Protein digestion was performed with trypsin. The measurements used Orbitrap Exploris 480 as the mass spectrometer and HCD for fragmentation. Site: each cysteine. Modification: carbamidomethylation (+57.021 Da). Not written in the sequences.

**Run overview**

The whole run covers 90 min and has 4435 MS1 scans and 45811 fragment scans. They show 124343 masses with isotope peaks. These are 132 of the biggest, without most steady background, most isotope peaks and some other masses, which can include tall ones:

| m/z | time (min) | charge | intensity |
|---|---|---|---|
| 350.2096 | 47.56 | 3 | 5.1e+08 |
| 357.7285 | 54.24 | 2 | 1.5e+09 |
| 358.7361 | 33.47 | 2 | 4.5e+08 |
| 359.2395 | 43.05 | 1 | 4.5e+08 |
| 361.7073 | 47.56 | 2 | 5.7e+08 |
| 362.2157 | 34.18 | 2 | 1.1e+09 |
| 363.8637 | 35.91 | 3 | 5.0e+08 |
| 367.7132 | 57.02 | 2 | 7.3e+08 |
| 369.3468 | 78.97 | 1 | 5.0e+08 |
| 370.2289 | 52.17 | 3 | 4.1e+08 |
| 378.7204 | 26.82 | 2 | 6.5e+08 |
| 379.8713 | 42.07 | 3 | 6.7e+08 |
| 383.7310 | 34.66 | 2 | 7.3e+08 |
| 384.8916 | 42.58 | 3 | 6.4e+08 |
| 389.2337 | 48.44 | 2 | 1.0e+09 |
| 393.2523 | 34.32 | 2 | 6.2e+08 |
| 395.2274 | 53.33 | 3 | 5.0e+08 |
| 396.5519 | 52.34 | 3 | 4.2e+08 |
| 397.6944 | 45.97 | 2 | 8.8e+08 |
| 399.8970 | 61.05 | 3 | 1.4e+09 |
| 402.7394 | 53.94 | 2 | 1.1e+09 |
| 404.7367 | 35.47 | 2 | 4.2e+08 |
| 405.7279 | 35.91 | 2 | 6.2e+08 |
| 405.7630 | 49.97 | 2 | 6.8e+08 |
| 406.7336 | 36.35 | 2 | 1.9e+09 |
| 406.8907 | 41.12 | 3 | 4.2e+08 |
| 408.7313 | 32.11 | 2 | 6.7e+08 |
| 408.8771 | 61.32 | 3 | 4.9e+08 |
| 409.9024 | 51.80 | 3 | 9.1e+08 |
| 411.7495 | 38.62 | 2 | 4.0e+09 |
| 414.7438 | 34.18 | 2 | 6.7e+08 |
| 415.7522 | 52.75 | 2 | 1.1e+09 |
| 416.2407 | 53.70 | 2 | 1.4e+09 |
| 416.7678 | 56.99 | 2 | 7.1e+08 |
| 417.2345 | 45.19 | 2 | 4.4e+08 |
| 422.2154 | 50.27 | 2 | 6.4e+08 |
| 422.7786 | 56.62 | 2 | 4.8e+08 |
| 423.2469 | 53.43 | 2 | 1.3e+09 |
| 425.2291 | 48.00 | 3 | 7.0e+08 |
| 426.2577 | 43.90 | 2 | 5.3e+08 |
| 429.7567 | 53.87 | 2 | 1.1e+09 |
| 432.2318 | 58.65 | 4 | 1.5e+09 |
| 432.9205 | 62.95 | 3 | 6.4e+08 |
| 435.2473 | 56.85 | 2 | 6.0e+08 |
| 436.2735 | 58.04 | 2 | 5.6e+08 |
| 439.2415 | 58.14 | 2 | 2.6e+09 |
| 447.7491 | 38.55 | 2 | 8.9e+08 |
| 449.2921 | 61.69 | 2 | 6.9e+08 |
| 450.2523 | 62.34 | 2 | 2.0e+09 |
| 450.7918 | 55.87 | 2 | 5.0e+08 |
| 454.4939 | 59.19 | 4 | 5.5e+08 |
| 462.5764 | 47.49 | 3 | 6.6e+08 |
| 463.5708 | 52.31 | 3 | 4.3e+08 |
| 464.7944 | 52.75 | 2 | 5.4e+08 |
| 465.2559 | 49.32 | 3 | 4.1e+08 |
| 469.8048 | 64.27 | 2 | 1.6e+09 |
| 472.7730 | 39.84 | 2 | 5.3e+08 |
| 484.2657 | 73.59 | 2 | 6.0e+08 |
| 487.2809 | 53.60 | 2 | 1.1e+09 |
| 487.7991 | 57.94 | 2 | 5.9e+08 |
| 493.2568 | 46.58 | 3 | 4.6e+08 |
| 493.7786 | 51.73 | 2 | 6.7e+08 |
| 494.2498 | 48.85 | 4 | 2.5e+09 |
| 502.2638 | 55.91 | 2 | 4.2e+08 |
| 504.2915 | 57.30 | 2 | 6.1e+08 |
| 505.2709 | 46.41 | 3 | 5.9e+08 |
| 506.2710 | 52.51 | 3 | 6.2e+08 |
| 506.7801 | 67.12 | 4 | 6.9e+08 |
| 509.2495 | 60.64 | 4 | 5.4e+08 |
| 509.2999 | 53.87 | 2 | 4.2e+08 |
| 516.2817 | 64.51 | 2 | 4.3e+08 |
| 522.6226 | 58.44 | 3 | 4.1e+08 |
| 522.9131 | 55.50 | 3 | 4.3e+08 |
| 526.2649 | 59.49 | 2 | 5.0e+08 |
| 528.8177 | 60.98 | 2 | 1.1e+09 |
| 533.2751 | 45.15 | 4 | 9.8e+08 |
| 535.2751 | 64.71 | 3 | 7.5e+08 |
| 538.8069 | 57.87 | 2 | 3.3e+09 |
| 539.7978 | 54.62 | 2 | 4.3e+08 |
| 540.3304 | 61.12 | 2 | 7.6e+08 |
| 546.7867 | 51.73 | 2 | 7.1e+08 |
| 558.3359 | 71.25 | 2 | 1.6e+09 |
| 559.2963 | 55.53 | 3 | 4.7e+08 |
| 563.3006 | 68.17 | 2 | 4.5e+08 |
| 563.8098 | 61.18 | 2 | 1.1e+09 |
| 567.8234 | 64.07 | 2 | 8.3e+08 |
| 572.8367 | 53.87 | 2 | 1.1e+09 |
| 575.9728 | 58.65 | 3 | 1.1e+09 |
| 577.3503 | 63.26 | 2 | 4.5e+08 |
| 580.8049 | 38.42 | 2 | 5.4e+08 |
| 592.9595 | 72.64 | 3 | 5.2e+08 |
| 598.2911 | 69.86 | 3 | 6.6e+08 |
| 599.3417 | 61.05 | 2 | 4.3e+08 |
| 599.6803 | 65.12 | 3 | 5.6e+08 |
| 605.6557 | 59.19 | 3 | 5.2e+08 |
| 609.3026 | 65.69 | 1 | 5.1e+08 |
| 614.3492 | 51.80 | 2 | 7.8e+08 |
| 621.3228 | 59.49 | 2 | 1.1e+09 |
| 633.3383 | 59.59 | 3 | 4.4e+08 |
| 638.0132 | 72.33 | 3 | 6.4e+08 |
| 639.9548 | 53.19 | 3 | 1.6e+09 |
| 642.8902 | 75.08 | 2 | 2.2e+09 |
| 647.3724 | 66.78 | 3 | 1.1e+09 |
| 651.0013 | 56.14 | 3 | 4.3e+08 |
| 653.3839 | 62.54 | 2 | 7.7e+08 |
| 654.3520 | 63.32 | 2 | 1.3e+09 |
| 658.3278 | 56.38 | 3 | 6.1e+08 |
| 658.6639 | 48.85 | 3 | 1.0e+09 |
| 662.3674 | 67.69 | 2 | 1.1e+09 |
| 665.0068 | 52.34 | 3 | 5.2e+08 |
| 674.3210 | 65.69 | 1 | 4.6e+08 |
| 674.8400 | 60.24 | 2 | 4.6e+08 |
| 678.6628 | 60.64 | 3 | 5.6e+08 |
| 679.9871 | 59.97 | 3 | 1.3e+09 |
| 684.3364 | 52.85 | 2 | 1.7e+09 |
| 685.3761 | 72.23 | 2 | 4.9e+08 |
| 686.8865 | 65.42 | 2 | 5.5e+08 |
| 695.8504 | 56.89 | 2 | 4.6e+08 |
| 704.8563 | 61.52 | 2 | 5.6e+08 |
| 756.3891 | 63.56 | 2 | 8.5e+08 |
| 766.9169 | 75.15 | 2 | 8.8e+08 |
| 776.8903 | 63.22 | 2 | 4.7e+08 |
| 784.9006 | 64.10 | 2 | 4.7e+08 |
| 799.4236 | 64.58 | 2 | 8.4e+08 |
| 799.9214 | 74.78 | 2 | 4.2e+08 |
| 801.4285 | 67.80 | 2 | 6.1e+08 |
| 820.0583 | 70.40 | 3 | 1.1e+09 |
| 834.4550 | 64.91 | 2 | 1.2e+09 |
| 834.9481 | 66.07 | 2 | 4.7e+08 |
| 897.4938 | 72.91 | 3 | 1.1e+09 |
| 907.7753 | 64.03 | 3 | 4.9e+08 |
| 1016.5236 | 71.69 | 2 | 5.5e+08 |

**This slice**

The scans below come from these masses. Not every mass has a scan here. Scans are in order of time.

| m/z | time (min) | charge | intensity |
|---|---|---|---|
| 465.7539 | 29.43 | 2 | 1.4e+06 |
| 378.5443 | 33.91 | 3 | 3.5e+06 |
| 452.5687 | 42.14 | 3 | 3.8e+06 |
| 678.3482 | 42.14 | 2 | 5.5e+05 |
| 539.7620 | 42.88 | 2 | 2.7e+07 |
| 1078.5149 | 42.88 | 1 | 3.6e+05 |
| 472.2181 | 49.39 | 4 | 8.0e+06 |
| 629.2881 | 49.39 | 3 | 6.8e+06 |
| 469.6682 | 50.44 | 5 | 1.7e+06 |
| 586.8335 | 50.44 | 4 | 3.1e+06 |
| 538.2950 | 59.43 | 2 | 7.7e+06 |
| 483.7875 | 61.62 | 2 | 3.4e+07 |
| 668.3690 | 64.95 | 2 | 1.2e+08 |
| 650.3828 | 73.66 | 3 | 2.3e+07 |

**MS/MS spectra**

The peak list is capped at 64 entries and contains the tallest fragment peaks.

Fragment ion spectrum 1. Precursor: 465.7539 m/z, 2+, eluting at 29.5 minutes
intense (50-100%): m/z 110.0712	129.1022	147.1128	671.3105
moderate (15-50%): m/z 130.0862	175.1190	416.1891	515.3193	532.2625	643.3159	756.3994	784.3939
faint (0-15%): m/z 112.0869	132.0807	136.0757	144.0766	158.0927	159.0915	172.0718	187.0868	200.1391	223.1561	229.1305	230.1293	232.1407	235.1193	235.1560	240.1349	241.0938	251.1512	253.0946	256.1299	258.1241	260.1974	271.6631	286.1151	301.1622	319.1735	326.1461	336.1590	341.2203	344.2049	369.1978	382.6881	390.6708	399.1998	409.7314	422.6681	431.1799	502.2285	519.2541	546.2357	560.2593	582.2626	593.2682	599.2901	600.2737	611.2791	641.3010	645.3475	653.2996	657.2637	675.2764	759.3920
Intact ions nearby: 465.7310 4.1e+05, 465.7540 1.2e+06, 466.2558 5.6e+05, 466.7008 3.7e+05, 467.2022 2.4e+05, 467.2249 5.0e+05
Assignment: SGRDPSAIK
Confidence in the match: medium
Assignments:
immonium R-NH3	112.0869
y_1-H2O	129.1022
y_1-NH3	130.0862
y_1	147.1128
internal PSA	256.1299
y_2	260.1974
b_3	301.1622
b_7++	336.1590
b_4	416.1891
y_5	515.3193
b_6-H2O	582.2626
b_6	600.2737
a_7	643.3159
b_7-H2O	653.2996
b_7	671.3105
a_8	756.3994
b_8	784.3939

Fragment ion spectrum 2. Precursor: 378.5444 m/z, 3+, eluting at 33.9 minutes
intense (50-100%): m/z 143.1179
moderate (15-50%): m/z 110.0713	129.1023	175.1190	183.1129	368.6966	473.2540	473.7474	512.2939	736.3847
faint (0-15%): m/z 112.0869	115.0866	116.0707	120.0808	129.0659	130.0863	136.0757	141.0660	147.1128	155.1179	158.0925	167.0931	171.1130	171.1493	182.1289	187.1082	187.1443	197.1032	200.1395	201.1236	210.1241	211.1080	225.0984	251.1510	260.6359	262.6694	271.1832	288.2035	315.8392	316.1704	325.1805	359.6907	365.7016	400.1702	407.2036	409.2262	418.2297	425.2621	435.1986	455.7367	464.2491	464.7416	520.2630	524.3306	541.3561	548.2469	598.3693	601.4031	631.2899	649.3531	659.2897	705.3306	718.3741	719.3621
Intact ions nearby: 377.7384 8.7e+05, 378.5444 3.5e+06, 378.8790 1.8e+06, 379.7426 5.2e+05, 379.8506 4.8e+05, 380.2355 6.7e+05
Assignment: GIQVSHSHIR
Confidence in the match: high
Assignments:
immonium H	110.0713
immonium R-NH3	112.0869
a_2	143.1179
y_1-NH3	158.0925
b_2	171.1130
y_1	175.1190
internal VS	187.1082
internal SH-CO	197.1032
internal SH	225.0984
internal HI	251.1510
y_2	288.2035
y_5++	325.1805
y_6-H2O++	359.6907
y_6++	368.6966
y_7-H2O++	409.2262
y_7++	418.2297
y_3	425.2621
y_8-H2O++	473.2540
y_8-NH3++	473.7474
y_4	512.2939
y_5	649.3531
y_6-H2O	718.3741
y_6-NH3	719.3621
y_6	736.3847

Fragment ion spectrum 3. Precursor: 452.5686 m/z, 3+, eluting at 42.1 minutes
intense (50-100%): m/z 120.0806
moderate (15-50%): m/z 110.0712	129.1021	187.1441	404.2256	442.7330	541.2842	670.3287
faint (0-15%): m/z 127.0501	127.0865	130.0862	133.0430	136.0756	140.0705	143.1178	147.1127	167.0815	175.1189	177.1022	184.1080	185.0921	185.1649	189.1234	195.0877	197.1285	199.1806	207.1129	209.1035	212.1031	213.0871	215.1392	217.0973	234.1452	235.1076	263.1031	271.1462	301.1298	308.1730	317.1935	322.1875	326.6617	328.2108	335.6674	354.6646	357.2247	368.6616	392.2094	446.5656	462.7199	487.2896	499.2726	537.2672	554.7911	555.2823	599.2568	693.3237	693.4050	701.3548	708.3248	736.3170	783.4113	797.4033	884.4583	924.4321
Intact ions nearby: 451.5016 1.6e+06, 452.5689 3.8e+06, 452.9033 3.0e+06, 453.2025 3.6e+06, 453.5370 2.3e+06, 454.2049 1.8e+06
Assignment: QTEITLEHSAAR
Confidence in the match: high
Assignments:
immonium H	110.0712
y_1	175.1189
b_2-H2O	212.1031
b_2-NH3	213.0871
y_5++	271.1462
y_3	317.1935
y_6-H2O++	326.6617
y_6++	335.6674
y_7++	392.2094
y_4	404.2256
y_8++	442.7330
precursor-H2O+++	446.5656
y_9++	499.2726
y_5	541.2842
y_10-H2O++	554.7911
b_5-H2O	555.2823
y_6	670.3287
y_7	783.4113
b_7-H2O	797.4033
y_8	884.4583

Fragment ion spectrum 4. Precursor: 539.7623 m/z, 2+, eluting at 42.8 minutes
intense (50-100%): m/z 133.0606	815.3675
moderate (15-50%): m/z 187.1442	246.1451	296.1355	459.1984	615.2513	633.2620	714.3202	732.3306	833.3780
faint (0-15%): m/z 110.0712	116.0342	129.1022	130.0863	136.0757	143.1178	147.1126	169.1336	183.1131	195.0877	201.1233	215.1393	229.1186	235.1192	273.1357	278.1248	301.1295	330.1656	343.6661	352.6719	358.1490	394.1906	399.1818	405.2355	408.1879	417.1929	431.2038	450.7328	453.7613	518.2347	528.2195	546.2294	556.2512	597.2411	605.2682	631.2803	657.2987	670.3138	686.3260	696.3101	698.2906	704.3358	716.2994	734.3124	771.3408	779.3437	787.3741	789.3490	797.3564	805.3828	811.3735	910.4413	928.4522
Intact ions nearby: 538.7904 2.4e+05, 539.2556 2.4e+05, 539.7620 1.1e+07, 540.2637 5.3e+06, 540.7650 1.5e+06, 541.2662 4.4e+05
Assignment: TGHYSSVTIN
Confidence in the match: high
Assignments:
immonium H	110.0712
y_1-NH3	116.0342
y_1	133.0606
immonium Y	136.0757
internal VT-H2O	183.1131
internal TI-CO	187.1442
internal GH	195.0877
internal VT	201.1233
internal TI	215.1393
y_2-NH3	229.1186
y_2	246.1451
internal HY-CO	273.1357
b_3-H2O	278.1248
b_3	296.1355
internal HY	301.1295
y_3-NH3	330.1656
internal GHY	358.1490
b_8-H2O++	408.1879
b_8++	417.1929
a_4	431.2038
b_4	459.1984
a_5	518.2347
b_5-H2O	528.2195
b_5	546.2294
a_6	605.2682
b_6-H2O	615.2513
b_6	633.2620
a_7	704.3358
b_7-H2O	714.3202
b_7	732.3306
a_8	805.3828
b_8-H2O	815.3675
b_8	833.3780
b_9-H2O	928.4522

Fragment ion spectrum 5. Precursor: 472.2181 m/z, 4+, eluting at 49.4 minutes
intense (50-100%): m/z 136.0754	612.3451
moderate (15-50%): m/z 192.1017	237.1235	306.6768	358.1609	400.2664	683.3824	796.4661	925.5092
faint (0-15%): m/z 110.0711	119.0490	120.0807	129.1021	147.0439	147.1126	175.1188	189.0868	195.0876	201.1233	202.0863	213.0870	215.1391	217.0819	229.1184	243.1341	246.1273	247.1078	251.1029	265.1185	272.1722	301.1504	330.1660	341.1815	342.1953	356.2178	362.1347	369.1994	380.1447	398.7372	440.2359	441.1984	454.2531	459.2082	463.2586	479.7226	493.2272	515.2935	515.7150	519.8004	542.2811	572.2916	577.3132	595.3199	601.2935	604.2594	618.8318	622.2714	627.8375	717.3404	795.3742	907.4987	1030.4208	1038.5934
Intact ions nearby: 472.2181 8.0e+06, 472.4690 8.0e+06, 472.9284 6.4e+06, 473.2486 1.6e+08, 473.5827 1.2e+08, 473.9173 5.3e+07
Assignment: DYKPFNYYGHPEAER
Confidence in the match: fairly high
Assignments:
immonium H	110.0711
immonium F	120.0807
immonium Y	136.0754
y_1	175.1188
a_2	251.1029
y_5++	301.1504
y_8++	479.7226
y_5	601.2935
y_7	795.3742

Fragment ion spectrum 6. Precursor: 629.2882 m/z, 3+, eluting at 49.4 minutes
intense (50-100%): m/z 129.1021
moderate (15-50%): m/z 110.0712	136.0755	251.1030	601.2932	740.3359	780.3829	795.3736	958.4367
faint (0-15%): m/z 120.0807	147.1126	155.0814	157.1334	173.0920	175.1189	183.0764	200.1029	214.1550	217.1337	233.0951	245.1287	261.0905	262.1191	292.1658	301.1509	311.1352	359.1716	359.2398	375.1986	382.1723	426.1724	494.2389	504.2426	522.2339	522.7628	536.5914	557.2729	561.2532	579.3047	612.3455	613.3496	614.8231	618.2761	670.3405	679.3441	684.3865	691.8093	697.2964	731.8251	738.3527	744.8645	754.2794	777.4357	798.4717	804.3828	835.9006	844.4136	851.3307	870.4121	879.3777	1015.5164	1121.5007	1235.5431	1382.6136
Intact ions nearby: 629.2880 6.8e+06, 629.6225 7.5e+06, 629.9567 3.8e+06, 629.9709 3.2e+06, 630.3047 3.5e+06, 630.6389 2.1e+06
Same neutral mass as scan 5, at another charge and at about the same time. The peaks in common include that scan's y_1, y_5, y_5++ and y_7.
Assignment: DYKPFNYYGHPEAER
Confidence in the match: high
Assignments:
immonium H	110.0712
immonium F	120.0807
immonium Y	136.0755
y_1	175.1189
internal PF-CO	217.1337
internal PF	245.1287
a_2	251.1030
internal FN	262.1191
internal YK	292.1658
y_5++	301.1509
internal PFN	359.1716
y_3	375.1986
b_4	504.2426
internal PFNY	522.2339
y_13+++	536.5914
y_9++	561.2532
y_5	601.2932
y_10++	618.2761
b_11++	691.8093
y_12-NH3++	731.8251
y_6	738.3527
y_12++	740.3359
y_7	795.3736
y_13++	804.3828
y_8	958.4367
y_9	1121.5007
y_10	1235.5431
b_11	1382.6136

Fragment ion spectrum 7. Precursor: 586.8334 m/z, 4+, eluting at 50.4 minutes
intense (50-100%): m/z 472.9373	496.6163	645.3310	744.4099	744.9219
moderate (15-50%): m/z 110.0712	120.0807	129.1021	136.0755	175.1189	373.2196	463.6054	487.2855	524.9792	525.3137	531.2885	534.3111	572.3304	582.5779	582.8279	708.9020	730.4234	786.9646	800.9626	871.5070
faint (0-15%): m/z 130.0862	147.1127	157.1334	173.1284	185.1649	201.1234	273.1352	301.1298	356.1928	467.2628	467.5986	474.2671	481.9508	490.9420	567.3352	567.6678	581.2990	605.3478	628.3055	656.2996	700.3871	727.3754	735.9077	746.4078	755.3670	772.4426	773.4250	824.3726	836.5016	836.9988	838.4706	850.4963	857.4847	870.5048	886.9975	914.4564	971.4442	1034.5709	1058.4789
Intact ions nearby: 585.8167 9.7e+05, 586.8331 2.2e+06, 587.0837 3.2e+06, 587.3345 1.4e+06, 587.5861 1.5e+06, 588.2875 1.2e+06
Assignment: RTWKPNLQRVHAIVNGTPTR
Confidence in the match: high
Assignments:
immonium H	110.0712
y_1	175.1189
y_3-NH3	356.1928
y_3	373.2196
b_11+++	472.9373
y_4	474.2671
b_12+++	496.6163
y_5	531.2885
b_13+++	534.3111
b_14+++	567.3352
b_14+++ iso1	567.6678
b_4	572.3304
precursor-NH3++++	582.5779
y_11++	582.8279
b_15+++	605.3478
y_6-NH3	628.3055
y_6	645.3310
b_11-NH3++	700.3871
b_11++	708.9020
y_7-NH3	727.3754
b_12-NH3++	735.9077
y_14-H2O++	772.4426
b_13++	800.9626
y_15++	838.4706
b_14++	850.4963
y_8	857.4847
y_16++	886.9975

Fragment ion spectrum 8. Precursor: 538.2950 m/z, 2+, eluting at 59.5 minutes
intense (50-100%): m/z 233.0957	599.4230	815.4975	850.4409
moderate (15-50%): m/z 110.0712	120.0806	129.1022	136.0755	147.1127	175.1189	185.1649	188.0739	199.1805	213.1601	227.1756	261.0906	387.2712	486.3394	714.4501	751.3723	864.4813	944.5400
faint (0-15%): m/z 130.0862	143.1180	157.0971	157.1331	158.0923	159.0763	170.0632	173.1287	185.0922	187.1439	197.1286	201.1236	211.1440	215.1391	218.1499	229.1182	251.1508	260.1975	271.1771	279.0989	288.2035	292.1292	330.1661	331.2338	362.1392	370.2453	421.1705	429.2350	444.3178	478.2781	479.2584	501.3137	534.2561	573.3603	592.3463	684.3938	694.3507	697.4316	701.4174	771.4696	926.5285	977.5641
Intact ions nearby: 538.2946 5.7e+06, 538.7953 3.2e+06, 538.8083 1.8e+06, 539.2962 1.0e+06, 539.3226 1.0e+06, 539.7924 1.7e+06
Assignment: METDLVVLR
Confidence in the match: high
Assignments:
y_1-NH3	158.0923
y_1	175.1189
internal LV-CO	185.1649
internal DL-CO	201.1236
internal LV	213.1601
internal DL	229.1182
a_2	233.0957
b_2	261.0906
y_2-NH3	271.1771
y_2	288.2035
internal TDL	330.1661
b_3	362.1392
y_3-NH3	370.2453
y_3	387.2712
internal TDLV	429.2350
y_4	486.3394
y_5	599.4230
y_6	714.4501
y_7	815.4975
y_8-H2O	926.5285
y_8	944.5400

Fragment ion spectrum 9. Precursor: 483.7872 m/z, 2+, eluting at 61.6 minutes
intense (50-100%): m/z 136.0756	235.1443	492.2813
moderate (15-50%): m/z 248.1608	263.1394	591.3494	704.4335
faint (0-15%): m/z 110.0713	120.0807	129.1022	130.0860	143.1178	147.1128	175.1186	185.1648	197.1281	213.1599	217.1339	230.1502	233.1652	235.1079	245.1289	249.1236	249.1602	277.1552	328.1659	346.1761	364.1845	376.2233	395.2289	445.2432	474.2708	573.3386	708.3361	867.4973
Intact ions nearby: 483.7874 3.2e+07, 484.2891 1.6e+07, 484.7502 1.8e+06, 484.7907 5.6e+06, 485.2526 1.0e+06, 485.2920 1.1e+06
Assignment: VYLVPFTK
Confidence in the match: high
Assignments:
immonium F	120.0807
y_1-H2O	129.1022
y_1-NH3	130.0860
immonium Y	136.0756
y_1	147.1128
internal LV-CO	185.1648
internal VP	197.1281
internal LV	213.1599
y_2-H2O	230.1502
a_2	235.1443
b_2-H2O	245.1289
y_2	248.1608
internal FT	249.1236
internal YL-CO	249.1602
b_2	263.1394
internal YL	277.1552
internal PFT-H2O	328.1659
internal PFT	346.1761
b_3	376.2233
y_3	395.2289
internal VPFT	445.2432
y_4-H2O	474.2708
y_4	492.2813
y_5-H2O	573.3386
y_5	591.3494
y_6	704.4335
y_7	867.4973

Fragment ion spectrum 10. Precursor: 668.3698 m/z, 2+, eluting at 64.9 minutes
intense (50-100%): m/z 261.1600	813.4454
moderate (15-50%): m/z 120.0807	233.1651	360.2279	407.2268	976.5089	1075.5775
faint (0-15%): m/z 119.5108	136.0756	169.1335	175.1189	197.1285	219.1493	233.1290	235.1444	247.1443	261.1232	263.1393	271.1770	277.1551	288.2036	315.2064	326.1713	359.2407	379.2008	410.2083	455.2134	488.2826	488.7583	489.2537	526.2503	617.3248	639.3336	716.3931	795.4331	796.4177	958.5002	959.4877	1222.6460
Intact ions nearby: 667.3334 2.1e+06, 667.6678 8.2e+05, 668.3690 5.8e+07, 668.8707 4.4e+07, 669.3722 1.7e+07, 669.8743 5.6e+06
Assignment: IFVYPVEEAIR
Confidence in the match: high
Assignments:
immonium F	120.0807
immonium Y	136.0756
internal PV-CO	169.1335
y_1	175.1189
internal PV	197.1285
internal FV-CO	219.1493
internal YP-CO	233.1290
a_2	233.1651
internal VY-CO	235.1444
internal FV	247.1443
internal YP	261.1232
b_2	261.1600
internal VY	263.1393
y_2-NH3	271.1770
y_2	288.2036
internal PVE	326.1713
y_3	359.2407
b_3	360.2279
y_7++	407.2268
internal FVY	410.2083
internal PVEE	455.2134
y_4	488.2826
y_8++	488.7583
internal PVEEA	526.2503
y_5	617.3248
internal PVEEAI	639.3336
y_6	716.3931
y_7-H2O	795.4331
y_7-NH3	796.4177
y_7	813.4454
y_8-H2O	958.5002
b_8-H2O	959.4877
y_8	976.5089
y_9	1075.5775
y_10	1222.6460

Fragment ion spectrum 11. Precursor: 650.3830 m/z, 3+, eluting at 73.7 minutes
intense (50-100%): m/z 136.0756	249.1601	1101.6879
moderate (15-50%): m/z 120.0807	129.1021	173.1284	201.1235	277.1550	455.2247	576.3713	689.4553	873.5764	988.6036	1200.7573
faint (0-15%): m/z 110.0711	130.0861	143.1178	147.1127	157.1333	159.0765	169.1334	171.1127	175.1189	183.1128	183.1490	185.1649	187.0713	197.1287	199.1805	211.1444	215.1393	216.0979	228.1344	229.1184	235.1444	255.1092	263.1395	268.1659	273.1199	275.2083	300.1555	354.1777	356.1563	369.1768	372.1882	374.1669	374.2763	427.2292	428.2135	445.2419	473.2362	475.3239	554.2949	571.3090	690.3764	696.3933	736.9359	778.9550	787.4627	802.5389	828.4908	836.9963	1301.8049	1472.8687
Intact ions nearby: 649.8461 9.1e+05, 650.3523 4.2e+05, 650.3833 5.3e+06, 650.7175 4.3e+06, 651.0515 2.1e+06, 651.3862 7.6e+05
Assignment: IYVTGNTVIDALLTTVKK
Confidence in the match: high
Assignments:
y_1-H2O	129.1021
y_1-NH3	130.0861
immonium Y	136.0756
y_1	147.1127
internal TG	159.0765
internal VT-CO	173.1284
internal VT-H2O	183.1128
internal DA	187.0713
internal LT-H2O	197.1287
internal VT	201.1235
internal LT	215.1393
internal NT	216.0979
internal ID	229.1184
internal YV-CO	235.1444
a_2	249.1601
internal TGN-H2O	255.1092
internal YV	263.1395
internal TGN	273.1199
y_2	275.2083
b_2	277.1550
internal IDA	300.1555
internal VTGN	372.1882
internal TGNT	374.1669
y_3	374.2763
y_4	475.3239
y_5	576.3713
y_6	689.4553
y_14++	736.9359
y_15-NH3++	778.9550
y_15++	787.4627
y_7	802.5389
y_16++	836.9963
y_8	873.5764
y_9	988.6036
y_10	1101.6879
y_11	1200.7573
y_12	1301.8049
y_14	1472.8687

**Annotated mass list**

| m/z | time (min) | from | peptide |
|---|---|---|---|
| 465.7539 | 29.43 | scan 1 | SGRDPSAIK (uncertain) |
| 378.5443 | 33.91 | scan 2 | GIQVSHSHIR |
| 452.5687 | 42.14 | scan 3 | QTEITLEHSAAR |
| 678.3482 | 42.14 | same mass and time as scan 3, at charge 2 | QTEITLEHSAAR |
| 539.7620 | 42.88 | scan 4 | TGHYSSVTIN |
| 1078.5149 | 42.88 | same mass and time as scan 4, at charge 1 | TGHYSSVTIN |
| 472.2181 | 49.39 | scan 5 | DYKPFNYYGHPEAER |
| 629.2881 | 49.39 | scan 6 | DYKPFNYYGHPEAER |
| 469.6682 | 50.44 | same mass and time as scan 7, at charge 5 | RTWKPNLQRVHAIVNGTPTR |
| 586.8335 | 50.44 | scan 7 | RTWKPNLQRVHAIVNGTPTR |
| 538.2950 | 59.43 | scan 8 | METDLVVLR |
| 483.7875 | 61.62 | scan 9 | VYLVPFTK |
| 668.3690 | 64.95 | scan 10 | IFVYPVEEAIR |
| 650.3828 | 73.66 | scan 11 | IYVTGNTVIDALLTTVKK |